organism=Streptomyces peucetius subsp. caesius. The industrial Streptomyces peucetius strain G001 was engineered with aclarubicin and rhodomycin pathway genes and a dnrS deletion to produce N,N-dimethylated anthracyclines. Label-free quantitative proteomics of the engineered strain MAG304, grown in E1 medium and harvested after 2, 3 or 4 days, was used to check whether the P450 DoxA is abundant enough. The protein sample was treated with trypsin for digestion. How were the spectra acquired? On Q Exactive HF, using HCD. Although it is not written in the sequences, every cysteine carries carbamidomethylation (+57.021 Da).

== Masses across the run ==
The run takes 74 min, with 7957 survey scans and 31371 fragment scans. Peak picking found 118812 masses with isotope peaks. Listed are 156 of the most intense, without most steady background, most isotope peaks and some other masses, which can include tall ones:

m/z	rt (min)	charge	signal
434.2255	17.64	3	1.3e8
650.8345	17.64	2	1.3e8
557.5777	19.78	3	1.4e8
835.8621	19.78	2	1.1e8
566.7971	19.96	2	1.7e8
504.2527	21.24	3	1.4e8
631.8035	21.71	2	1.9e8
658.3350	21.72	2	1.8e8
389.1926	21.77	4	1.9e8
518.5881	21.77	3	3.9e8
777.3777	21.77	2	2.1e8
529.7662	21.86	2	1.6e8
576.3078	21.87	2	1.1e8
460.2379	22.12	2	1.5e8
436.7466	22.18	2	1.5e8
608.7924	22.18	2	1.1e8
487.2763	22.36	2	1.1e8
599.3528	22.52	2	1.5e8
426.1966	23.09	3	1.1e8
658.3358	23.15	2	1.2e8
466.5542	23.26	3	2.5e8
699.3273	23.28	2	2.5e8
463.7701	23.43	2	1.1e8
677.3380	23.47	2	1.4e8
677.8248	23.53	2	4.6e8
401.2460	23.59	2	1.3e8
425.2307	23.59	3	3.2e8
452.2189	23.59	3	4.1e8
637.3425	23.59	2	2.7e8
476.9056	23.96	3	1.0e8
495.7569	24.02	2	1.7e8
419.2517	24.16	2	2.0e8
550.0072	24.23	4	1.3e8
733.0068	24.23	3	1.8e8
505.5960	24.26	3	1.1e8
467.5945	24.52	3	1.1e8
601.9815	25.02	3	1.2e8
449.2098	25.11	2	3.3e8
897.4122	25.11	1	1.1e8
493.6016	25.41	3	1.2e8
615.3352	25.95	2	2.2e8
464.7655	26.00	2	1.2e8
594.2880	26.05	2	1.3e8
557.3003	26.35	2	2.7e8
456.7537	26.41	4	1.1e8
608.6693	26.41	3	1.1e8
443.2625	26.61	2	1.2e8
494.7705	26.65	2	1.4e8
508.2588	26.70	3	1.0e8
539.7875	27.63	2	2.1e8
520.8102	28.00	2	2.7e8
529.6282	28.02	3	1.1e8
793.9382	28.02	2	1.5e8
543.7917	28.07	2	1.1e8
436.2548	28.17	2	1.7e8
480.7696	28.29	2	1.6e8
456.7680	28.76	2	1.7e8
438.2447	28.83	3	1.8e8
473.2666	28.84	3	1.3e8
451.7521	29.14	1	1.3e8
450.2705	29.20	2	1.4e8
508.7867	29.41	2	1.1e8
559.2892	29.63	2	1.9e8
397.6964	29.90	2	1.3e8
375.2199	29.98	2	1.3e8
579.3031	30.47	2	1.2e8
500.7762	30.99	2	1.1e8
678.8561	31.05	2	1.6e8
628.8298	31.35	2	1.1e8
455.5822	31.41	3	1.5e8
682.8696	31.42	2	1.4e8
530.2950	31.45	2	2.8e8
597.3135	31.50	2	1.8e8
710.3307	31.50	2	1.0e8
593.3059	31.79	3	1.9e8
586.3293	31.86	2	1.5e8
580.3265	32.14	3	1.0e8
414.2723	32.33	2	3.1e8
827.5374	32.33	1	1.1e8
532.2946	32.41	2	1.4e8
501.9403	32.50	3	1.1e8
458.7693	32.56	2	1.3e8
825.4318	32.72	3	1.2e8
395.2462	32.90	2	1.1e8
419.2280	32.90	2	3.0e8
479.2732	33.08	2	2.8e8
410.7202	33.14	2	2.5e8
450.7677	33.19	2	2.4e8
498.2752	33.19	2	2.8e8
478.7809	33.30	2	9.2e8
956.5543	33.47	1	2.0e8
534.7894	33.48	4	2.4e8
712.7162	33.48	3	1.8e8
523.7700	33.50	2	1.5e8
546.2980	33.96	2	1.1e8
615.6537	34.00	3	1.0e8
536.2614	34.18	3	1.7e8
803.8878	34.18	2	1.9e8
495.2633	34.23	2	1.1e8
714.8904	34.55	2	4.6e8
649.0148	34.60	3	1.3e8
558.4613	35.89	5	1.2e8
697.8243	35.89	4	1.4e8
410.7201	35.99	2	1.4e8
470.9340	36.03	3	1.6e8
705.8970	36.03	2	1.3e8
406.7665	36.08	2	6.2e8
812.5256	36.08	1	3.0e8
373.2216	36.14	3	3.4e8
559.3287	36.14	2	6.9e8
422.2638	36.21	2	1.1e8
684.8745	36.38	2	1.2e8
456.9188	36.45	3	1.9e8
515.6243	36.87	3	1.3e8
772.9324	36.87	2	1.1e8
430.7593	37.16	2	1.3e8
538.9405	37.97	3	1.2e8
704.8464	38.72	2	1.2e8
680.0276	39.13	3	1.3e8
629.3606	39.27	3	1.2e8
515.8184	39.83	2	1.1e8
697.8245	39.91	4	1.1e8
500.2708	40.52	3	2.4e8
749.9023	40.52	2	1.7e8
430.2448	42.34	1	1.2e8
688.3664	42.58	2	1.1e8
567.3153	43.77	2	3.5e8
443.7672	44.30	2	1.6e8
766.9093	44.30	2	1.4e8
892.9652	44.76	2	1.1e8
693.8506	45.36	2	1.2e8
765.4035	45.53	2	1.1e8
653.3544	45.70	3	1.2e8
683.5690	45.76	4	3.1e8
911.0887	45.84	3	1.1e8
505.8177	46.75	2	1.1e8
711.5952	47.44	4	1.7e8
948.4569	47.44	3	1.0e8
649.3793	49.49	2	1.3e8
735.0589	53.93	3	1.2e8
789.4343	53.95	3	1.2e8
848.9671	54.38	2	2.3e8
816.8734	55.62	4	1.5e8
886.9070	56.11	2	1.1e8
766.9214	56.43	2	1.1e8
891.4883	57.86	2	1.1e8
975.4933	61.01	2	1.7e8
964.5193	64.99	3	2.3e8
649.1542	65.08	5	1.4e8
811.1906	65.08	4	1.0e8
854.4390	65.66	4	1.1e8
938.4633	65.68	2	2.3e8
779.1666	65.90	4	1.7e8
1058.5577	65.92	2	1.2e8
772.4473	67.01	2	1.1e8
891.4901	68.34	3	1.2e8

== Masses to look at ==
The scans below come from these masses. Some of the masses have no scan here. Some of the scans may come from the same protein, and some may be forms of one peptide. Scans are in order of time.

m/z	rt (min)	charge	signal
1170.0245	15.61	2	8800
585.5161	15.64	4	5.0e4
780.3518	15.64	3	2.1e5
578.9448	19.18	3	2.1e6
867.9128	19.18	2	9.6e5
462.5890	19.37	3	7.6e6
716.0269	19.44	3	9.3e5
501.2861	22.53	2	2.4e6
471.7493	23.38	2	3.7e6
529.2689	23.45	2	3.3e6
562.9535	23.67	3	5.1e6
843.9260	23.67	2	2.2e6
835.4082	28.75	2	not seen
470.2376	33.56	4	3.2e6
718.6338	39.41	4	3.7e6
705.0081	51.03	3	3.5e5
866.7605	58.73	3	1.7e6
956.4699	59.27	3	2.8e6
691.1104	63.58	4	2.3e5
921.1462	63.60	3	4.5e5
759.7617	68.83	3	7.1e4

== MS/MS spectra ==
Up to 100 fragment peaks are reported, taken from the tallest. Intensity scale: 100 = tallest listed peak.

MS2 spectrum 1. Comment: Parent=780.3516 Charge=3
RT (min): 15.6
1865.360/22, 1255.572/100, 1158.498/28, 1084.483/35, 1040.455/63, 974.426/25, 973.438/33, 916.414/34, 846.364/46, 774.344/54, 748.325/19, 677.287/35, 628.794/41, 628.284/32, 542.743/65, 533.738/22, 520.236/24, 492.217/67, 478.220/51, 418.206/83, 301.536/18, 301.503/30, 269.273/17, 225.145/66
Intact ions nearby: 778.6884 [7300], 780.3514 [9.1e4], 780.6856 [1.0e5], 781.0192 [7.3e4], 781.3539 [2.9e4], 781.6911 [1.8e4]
Best hit: GTDRGSSGQHTPGQGPAASGDGGER
Conf.: 0.90
Also possible: none close
Labelled peaks: y(4) (418.206); y(11)-H2O++ (478.220); b(10)++ (492.217); b(11)-H2O++ (533.738); b(11)++ (542.743); y(14)++ (628.284); y(7) (677.287); y(8) (748.325); precursor-H2O+++ (774.344); b(9) (846.364); y(10) (916.414); y(11) (973.438); b(11) (1084.483); y(14) (1255.572)

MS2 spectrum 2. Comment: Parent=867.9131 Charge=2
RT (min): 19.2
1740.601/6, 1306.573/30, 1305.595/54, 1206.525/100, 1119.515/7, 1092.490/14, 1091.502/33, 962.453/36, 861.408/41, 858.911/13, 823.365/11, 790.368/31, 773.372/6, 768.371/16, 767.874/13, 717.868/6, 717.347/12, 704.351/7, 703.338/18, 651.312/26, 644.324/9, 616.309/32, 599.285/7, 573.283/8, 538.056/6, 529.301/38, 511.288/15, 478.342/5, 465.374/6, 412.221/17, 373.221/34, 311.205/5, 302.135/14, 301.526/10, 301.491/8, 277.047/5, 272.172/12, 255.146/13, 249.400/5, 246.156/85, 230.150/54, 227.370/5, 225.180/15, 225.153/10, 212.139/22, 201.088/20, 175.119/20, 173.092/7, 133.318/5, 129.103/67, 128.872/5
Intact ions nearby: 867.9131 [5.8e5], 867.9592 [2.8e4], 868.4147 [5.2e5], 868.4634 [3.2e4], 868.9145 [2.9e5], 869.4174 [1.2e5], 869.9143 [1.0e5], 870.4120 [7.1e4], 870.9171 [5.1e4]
Best hit: AETKVDETASSPASDAR
Conf.: 0.99
Also possible: none close
Labelled peaks: a(2) (173.092); y(1) (175.119); b(2) (201.088); internal TK-H2O (212.139); internal TK (230.150); y(2) (246.156); b(3) (302.135); b(4)-H2O (412.221); b(5)-H2O (511.288); b(5) (529.301); y(6)-NH3 (599.285); y(6) (616.309); b(6) (644.324); y(7) (703.338); y(14)++ (717.347); y(15)++ (767.874); y(15)++ M+1 (768.371); b(7) (773.372); y(8) (790.368); precursor-H2O++ (858.911); y(9) (861.408); y(10) (962.453); y(11) (1091.502); b(11) (1119.515); y(12) (1206.525); y(13) (1305.595)

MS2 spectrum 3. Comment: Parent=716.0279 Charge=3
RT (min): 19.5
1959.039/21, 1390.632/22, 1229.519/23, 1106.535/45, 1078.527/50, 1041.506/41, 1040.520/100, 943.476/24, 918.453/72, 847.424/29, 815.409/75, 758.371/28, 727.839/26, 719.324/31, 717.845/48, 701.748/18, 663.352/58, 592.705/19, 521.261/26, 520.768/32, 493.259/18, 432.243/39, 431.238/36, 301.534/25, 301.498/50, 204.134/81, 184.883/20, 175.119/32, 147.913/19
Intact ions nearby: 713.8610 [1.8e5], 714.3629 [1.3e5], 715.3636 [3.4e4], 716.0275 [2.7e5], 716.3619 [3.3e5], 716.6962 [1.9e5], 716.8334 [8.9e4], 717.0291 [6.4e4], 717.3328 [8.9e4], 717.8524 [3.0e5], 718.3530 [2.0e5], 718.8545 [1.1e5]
Best hit: SRTLASSTSQSPQGGAQAGAGAR
Conf.: 0.60
Also possible: none close
Labelled peaks: y(1) (175.119); y(5) (431.238); y(12)++ (520.768); y(10) (815.409); y(11) (943.476); y(12) (1040.520); b(11) (1106.535)

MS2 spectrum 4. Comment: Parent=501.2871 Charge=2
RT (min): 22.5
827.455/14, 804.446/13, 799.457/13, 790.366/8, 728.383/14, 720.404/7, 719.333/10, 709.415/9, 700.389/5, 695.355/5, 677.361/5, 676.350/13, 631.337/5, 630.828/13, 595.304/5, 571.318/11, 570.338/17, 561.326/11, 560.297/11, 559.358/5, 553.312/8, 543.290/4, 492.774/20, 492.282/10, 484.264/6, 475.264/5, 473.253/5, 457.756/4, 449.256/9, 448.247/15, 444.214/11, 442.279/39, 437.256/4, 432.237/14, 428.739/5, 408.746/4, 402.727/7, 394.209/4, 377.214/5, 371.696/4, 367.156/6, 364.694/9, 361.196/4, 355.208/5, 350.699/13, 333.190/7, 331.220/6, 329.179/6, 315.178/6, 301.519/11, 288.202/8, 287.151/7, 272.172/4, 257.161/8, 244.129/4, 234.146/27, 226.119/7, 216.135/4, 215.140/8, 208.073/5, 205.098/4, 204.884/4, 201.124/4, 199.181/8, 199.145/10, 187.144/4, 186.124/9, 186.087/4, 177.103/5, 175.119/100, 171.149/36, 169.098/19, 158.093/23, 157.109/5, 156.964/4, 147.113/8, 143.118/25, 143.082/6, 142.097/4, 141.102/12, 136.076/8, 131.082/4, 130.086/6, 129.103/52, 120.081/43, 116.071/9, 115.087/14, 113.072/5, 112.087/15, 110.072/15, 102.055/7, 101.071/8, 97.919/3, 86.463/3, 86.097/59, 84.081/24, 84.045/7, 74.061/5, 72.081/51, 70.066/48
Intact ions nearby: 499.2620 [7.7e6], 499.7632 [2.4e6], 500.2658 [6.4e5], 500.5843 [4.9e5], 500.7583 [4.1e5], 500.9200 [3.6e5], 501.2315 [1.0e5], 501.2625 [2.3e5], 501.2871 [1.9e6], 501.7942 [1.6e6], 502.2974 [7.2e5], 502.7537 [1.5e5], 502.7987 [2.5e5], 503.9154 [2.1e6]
Best hit: AGFRQPAVR
Conf.: 0.98
Also possible: none close
Labelled peaks: P immonium (70.066); V immonium (72.081); Q-NH3 immonium (84.045); a(2) (101.071); R-NH3 immonium (112.087); F immonium (120.081); y(1)-H2O (157.109); y(1)-NH3 (158.093); y(1) (175.119); y(2)-NH3 (257.161); b(6)++ (329.179); y(6)-NH3++ (355.208); internal GFR (361.196); b(7)++ (364.694); y(7)-NH3++ (428.739); b(4) (432.237); y(7)++ (437.256); y(4) (442.279); precursor-H2O++ (492.282); precursor-NH3++ (492.774); y(5)-NH3 (553.312); b(5) (560.297); y(5) (570.338); a(7) (700.389); y(6)-NH3 (709.415); b(7) (728.383); a(8) (799.457); b(8) (827.455)

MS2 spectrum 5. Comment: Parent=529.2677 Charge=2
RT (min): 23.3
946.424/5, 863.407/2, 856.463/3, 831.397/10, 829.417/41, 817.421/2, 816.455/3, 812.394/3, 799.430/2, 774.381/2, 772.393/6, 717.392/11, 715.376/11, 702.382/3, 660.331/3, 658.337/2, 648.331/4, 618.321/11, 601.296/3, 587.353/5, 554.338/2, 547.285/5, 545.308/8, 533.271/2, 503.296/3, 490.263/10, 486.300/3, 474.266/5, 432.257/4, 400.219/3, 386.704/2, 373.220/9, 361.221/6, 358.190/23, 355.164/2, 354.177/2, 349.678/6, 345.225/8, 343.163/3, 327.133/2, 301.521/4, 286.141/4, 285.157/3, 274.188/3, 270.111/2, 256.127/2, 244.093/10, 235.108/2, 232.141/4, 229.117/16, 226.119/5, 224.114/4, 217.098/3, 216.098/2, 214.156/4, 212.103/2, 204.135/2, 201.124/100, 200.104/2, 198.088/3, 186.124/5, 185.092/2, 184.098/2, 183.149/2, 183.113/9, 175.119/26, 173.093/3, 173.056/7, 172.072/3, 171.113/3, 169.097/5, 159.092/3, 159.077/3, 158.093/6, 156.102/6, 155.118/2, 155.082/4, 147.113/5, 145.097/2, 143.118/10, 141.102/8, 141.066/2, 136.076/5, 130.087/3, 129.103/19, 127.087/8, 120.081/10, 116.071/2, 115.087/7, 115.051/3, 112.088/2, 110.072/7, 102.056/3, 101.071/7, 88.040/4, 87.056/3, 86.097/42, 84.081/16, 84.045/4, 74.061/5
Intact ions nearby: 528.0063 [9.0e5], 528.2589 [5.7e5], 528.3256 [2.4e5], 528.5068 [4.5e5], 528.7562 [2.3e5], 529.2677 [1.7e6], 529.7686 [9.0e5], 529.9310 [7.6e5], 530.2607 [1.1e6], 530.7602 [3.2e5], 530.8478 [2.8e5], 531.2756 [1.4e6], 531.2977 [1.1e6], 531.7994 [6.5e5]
Best hit: DIGGPQESVR
Conf.: 0.99
Also possible: none close
Labelled peaks: E-H2O immonium (84.045); L/I immonium (86.097); internal GG-CO (87.056); a(1) (88.040); Q immonium (101.071); E immonium (102.056); R-NH3 immonium (112.088); internal GG (115.051); internal GP-CO (127.087); internal IG-CO (143.118); internal GP (155.082); y(1)-NH3 (158.093); internal IG (171.113); y(1) (175.119); a(2) (201.124); internal GGP (212.103); internal PQ (226.119); b(2) (229.117); y(2) (274.188); b(3) (286.141); b(4) (343.163); y(6)-NH3++ (349.678); internal PQE (355.164); y(6)++ (358.190); y(3) (361.221); y(7)++ (386.704); y(4) (490.263); y(5)-NH3 (601.296); y(5) (618.321); y(6) (715.376); y(7) (772.393); y(8)-NH3 (812.394); y(8) (829.417)

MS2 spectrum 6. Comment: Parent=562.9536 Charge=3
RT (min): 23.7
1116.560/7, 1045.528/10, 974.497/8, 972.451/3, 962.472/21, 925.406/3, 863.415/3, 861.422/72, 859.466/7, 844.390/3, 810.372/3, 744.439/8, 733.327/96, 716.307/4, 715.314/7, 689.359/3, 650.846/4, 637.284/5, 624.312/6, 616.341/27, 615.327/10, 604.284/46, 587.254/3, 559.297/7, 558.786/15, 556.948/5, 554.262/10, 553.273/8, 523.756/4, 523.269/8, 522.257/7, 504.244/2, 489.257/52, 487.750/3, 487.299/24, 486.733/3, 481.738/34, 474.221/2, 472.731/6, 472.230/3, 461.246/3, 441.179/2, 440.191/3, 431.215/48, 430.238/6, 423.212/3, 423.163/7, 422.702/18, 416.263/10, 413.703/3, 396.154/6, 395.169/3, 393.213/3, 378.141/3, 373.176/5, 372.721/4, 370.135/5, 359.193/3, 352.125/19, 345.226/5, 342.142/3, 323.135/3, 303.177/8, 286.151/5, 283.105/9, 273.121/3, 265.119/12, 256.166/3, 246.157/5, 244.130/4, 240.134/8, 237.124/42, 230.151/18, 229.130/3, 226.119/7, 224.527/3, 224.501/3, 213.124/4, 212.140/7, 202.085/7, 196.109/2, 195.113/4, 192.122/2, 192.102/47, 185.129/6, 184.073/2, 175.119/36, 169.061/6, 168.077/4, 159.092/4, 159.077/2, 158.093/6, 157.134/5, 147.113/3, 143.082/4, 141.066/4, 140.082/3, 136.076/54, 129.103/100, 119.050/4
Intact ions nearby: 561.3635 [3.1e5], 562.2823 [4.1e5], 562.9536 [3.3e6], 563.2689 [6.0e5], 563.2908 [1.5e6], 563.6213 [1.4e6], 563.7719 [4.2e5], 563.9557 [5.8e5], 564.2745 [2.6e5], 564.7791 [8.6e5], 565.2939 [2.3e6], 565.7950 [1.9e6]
Best hit: QGNSALAADDKEAAVAR
Conf.: 0.99
Also possible: none close
Labelled peaks: a(2) (158.093); b(2)-H2O (168.077); b(2)-NH3 (169.061); y(1) (175.119); y(2)-NH3 (229.130); y(2) (246.157); internal ALA (256.166); internal NSA (273.121); b(3)-NH3 (283.105); y(3) (345.226); b(4)-NH3 (370.135); y(7)++ (372.721); y(4) (416.263); y(8)++ (430.238); b(5)-H2O (440.191); b(5)-NH3 (441.179); y(5) (487.299); y(9)++ (487.750); y(10)++ (523.269); b(6)-H2O (553.273); b(6)-NH3 (554.262); precursor-H2O+++ (556.948); y(11)++ (558.786); y(12)++ (615.327); y(6) (616.341); b(7)-H2O (624.312); y(13)++ (650.846); y(7) (744.439); b(9)-H2O (810.372); y(8) (859.466); b(10)-H2O (925.406); y(9) (974.497); y(10) (1045.528); y(11) (1116.560)

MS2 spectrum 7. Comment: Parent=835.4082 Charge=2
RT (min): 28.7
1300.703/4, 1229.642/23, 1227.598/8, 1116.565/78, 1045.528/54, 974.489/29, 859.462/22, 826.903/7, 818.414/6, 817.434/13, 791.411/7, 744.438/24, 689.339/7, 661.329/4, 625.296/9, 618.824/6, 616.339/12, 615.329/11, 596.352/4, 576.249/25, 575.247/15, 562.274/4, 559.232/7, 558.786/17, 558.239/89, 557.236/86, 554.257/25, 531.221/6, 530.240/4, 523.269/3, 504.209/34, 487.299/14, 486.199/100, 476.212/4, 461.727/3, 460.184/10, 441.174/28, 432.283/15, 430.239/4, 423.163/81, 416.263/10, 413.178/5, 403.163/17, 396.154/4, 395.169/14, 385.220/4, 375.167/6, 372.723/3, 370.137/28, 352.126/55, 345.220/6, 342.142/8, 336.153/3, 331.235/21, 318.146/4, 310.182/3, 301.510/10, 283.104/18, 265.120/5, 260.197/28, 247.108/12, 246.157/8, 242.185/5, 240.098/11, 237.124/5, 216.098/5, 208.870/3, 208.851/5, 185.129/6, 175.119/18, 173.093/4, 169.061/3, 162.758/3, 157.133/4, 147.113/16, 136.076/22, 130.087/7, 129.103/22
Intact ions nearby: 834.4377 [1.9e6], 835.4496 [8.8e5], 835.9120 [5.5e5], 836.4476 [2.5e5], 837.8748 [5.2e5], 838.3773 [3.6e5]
Compared with scan 6, this peptide measures about 17.04 Da lighter. Recurring here: that scan's y(8), y(8)++, y(9), y(10), y(10)++, y(11), y(11)++ and y(12)++.
Best hit: [Gln->pyro-Glu]-QGNSALAADDKEAAVAR
Conf.: 0.90
Also possible: none close
Labelled peaks: internal AL-CO (157.133); b(2) (169.061); y(1) (175.119); internal AL (185.129); y(2) (246.157); b(3) (283.104); a(4) (342.142); y(3) (345.220); b(4)-H2O (352.126); b(4) (370.137); a(5) (413.178); y(4) (416.263); b(5)-H2O (423.163); y(8)++ (430.239); b(5) (441.174); y(5) (487.299); y(10)++ (523.269); b(6) (554.257); y(11)++ (558.786); y(12)++ (615.329); y(6) (616.339); b(7) (625.296); y(7) (744.438); precursor-NH3++ (826.903); y(8) (859.462); y(9) (974.489); y(10) (1045.528); y(11) (1116.565); y(12) (1229.642); y(13) (1300.703)

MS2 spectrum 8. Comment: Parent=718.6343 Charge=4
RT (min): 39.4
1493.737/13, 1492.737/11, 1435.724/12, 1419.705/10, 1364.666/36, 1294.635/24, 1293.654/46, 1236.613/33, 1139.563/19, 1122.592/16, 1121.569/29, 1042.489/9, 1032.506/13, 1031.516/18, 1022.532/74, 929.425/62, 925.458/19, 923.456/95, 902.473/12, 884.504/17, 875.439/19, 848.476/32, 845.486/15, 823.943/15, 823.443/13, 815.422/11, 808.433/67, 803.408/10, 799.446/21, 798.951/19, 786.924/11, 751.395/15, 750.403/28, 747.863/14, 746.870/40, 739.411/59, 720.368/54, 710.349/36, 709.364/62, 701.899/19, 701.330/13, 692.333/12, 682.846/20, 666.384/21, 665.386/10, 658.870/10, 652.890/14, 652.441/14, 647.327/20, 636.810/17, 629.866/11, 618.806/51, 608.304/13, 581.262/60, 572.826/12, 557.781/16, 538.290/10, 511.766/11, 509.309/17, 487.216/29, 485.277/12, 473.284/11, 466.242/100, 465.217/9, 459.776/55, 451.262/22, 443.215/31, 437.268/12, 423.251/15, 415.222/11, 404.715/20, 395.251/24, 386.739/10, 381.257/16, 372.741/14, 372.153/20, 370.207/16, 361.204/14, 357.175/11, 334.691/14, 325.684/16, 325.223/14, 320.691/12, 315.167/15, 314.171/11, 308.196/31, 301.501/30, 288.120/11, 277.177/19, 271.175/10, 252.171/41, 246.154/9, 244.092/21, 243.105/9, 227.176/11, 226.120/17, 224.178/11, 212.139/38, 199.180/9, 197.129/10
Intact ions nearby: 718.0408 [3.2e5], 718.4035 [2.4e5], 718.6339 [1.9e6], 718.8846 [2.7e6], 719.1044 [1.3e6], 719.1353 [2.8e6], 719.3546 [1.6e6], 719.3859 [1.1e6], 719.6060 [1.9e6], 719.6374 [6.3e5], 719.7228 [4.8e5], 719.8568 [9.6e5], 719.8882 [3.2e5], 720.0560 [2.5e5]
Best hit: no confident match

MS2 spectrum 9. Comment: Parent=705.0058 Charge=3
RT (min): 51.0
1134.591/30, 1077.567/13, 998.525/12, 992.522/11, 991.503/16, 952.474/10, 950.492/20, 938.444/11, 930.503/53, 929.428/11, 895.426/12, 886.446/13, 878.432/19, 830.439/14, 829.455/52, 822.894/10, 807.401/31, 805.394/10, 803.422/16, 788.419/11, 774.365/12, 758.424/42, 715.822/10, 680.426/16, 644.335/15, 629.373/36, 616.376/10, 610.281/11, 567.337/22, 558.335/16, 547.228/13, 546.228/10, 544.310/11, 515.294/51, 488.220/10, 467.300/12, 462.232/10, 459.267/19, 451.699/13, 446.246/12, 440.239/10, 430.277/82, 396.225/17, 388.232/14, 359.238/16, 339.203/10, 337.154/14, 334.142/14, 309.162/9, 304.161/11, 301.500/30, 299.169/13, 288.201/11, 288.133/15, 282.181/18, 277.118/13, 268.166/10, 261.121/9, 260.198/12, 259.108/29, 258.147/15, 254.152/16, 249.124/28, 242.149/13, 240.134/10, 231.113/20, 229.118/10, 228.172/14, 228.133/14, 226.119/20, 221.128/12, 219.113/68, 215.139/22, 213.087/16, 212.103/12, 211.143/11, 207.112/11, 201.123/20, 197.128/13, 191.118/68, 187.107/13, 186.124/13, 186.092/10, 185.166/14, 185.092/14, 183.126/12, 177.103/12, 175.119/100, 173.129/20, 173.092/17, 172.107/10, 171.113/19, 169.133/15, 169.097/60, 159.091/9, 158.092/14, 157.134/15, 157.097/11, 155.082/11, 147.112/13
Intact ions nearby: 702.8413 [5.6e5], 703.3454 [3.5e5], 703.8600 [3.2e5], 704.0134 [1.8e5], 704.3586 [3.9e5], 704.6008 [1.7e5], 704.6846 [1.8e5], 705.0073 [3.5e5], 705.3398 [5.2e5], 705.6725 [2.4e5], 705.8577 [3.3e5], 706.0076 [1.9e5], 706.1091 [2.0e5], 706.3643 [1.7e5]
Best hit: unassigned

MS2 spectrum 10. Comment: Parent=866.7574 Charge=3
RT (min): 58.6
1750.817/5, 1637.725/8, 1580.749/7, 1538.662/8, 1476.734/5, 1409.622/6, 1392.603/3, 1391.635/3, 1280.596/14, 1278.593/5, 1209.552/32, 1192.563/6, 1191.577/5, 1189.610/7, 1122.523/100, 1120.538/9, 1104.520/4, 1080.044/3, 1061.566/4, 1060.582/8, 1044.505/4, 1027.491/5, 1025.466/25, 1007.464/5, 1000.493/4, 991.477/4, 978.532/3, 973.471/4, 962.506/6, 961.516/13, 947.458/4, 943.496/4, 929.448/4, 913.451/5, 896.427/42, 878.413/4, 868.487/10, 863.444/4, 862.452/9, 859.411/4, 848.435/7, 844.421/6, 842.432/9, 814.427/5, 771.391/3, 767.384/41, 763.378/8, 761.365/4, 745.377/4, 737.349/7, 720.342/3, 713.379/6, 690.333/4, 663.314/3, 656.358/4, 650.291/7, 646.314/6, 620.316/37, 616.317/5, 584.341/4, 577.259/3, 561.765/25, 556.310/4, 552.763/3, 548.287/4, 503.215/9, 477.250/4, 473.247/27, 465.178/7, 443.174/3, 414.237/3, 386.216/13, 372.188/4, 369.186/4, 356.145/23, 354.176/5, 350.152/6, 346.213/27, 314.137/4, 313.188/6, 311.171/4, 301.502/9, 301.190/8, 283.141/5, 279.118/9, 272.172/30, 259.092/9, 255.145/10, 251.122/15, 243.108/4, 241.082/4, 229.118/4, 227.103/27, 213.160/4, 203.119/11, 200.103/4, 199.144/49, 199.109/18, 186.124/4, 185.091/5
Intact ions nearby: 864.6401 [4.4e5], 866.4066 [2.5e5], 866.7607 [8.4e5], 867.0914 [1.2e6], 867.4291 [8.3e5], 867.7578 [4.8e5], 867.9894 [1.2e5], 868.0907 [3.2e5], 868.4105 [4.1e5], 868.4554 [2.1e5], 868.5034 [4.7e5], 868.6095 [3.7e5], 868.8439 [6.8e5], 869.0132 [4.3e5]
Best hit: VVFMADGKIVEEASPEEFFSNPR
Conf.: 0.99
Also possible: none close
Labelled peaks: internal SP (185.091); internal GK (186.124); internal PE-CO (199.109); b(2) (199.144); internal IV (213.160); internal PE (227.103); internal VE (229.118); internal EE-H2O (241.082); internal FM-CO (251.122); y(2)-NH3 (255.145); internal EE (259.092); y(2) (272.172); internal FM (279.118); internal SPE (314.137); b(3) (346.213); internal FMA (350.152); internal PEE (356.145); y(3)-NH3 (369.186); internal ADGK (372.188); y(3) (386.216); internal DGKI (414.237); internal SPEE (443.174); internal FMAD (465.178); y(4) (473.247); b(4) (477.250); internal PEEF (503.215); b(5) (548.287); y(9)-H2O++ (552.763); y(9)++ (561.765); y(5) (620.316); b(6) (663.314); b(7) (720.342); y(6) (767.384); b(8) (848.435); y(7)-H2O (878.413); y(7) (896.427); b(9)-H2O (943.496); b(9) (961.516); y(8)-H2O (1007.464); y(8) (1025.466); b(10) (1060.582); y(9)-H2O (1104.520); y(9) (1122.523); b(11) (1189.610); y(21)-H2O++ (1191.577); y(10) (1209.552); y(11) (1280.596); y(12)-H2O (1391.635); y(12)-NH3 (1392.603); y(12) (1409.622); b(14) (1476.734); y(13) (1538.662); y(14) (1637.725); y(15) (1750.817)

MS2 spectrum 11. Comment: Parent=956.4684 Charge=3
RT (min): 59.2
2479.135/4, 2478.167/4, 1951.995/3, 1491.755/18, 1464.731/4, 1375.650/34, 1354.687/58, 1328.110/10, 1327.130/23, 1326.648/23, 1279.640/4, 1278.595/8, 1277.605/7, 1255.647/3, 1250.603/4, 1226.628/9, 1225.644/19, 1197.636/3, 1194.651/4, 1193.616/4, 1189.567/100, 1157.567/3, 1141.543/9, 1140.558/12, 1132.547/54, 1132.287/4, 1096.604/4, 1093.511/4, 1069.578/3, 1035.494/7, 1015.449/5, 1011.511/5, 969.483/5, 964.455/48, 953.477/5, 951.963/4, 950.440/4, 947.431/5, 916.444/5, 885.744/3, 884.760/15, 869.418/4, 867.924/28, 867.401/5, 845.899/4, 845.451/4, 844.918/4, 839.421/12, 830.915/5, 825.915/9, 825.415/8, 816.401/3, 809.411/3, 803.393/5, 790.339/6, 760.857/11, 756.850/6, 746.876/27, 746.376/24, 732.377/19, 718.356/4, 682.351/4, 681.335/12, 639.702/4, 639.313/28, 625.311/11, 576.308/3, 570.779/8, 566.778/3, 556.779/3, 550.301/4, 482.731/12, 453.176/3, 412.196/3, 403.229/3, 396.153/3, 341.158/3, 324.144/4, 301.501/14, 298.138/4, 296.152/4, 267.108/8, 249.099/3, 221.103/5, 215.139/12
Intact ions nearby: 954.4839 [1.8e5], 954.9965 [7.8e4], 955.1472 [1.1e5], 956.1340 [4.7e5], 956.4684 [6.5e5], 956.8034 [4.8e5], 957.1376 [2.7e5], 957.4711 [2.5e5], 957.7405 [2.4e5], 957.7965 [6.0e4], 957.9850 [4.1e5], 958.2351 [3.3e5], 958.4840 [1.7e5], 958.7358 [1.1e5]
Best hit: TLPAELRESVEEHWGPAPGEMFLDR at M+1
Conf.: 0.99
Also possible: none close
Labelled peaks: b(2) (215.139); internal EH-H2O (249.099); internal EH (267.108); internal HW-CO (296.152); internal PAE (298.138); internal HW (324.144); internal WGP (341.158); internal EEH (396.153); y(3) (403.229); internal WGPA (412.196); y(8)++ (482.731); y(4) (550.301); y(10)++ (566.778); y(5) (681.335); b(13)++ (746.376); b(13)++ M+1 (746.876); y(13)++ (756.850); b(14)++ (839.421); y(7) (867.401); b(15)++ (867.924); y(23)+++ (884.760); b(16)++ (916.444); y(8)-NH3 (947.431); b(17)++ (951.963); y(8) (964.455); y(9) (1035.494); b(10) (1096.604); y(10) (1132.547); y(11) (1189.567); b(11) (1225.644); y(23)++ (1326.648); b(12) (1354.687); y(12) (1375.650); b(13) (1491.755)

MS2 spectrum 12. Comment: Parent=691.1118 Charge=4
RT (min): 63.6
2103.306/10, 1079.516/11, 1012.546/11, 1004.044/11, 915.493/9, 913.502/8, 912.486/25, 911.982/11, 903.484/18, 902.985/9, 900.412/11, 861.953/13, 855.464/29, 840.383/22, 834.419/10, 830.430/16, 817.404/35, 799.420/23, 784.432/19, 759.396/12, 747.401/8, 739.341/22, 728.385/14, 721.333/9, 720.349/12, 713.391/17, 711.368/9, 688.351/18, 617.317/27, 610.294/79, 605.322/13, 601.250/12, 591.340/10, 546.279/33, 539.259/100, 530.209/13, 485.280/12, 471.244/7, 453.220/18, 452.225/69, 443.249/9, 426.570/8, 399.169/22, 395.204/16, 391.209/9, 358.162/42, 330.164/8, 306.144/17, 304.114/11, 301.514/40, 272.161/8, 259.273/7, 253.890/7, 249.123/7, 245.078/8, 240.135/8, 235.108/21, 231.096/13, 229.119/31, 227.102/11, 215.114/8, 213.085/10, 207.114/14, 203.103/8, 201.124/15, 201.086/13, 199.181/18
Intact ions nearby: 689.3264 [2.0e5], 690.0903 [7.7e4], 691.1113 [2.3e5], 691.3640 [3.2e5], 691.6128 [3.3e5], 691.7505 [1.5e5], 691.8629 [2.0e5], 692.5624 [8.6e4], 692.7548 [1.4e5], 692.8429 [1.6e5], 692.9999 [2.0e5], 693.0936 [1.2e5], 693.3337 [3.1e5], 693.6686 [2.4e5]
Best hit: LDEIKEALQAFGVHGLTVTEASGYGR
Conf.: 0.99
Also possible: none close
Labelled peaks: internal EA (201.086); a(2) (201.124); internal TE-CO (203.103); internal TE-H2O (213.085); y(2)-NH3 (215.114); b(2) (229.119); internal TE (231.096); internal DE (245.078); internal GLT (272.161); a(3) (330.164); b(3) (358.162); b(7)-H2O++ (391.209); y(3) (395.204); a(4) (443.249); y(4) (452.225); b(4) (471.244); y(5) (539.259); y(6) (610.294); y(18)+++ (617.317); y(7)-H2O (721.333); b(6) (728.385); y(7) (739.341); b(7) (799.420); y(16)-NH3++ (817.404); y(8) (840.383); b(17)-H2O++ (902.985); b(17)-NH3++ (903.484); b(17)++ (911.982)

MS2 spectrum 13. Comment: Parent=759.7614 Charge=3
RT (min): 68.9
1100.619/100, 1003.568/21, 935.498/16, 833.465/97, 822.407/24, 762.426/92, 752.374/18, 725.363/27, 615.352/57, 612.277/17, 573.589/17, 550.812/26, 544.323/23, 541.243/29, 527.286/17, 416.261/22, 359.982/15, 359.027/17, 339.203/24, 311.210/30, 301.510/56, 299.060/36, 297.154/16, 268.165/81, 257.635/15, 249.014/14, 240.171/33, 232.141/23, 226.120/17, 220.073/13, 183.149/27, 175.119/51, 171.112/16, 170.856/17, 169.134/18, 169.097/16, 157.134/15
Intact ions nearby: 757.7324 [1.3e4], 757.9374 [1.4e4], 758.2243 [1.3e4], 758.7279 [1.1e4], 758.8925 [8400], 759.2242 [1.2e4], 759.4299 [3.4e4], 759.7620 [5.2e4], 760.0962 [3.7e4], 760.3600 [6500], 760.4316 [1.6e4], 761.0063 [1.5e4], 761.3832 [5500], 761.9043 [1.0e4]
Best hit: GIPLPAWADALAPGIAFAQAIGR at M+1
Conf.: 0.99
Also possible: none close
From: Phosphatidylglycerol--prolipoprotein diacylglyceryl transferase (lgt, A0ABY6I3L8)
Labelled peaks: internal PA (169.097); b(2) (171.112); y(1) (175.119); internal APG (226.120); y(2) (232.141); a(3) (240.171); b(3) (268.165); internal LAPG (339.203); y(4) (416.261); y(5)-NH3 (527.286); internal PAWAD (541.243); y(5) (544.323); y(11)++ (550.812); internal PAWADA (612.277); y(6) (615.352); y(7) (762.426); y(8) (833.465); y(10) (1003.568); y(11) (1100.619)

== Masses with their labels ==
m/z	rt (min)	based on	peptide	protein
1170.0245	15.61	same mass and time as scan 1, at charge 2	GTDRGSSGQHTPGQGPAASGDGGER	-
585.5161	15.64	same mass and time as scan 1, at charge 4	GTDRGSSGQHTPGQGPAASGDGGER	-
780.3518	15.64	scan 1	GTDRGSSGQHTPGQGPAASGDGGER	-
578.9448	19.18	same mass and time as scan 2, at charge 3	AETKVDETASSPASDAR	-
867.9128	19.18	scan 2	AETKVDETASSPASDAR	-
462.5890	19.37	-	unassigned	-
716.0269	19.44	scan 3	SRTLASSTSQSPQGGAQAGAGAR (uncertain)	-
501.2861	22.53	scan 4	AGFRQPAVR	-
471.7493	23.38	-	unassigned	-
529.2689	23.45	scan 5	DIGGPQESVR	-
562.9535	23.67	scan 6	QGNSALAADDKEAAVAR	-
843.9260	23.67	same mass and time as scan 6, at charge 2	QGNSALAADDKEAAVAR	-
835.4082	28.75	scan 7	[Gln->pyro-Glu]-QGNSALAADDKEAAVAR	-
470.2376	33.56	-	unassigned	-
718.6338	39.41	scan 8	unassigned	-
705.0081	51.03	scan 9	unassigned	-
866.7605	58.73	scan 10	VVFMADGKIVEEASPEEFFSNPR	-
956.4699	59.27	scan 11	TLPAELRESVEEHWGPAPGEMFLDR at M+1	-
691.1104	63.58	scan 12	LDEIKEALQAFGVHGLTVTEASGYGR	-
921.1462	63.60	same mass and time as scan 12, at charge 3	LDEIKEALQAFGVHGLTVTEASGYGR	-
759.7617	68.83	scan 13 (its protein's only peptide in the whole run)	GIPLPAWADALAPGIAFAQAIGR at M+1	lgt (rests on one peptide)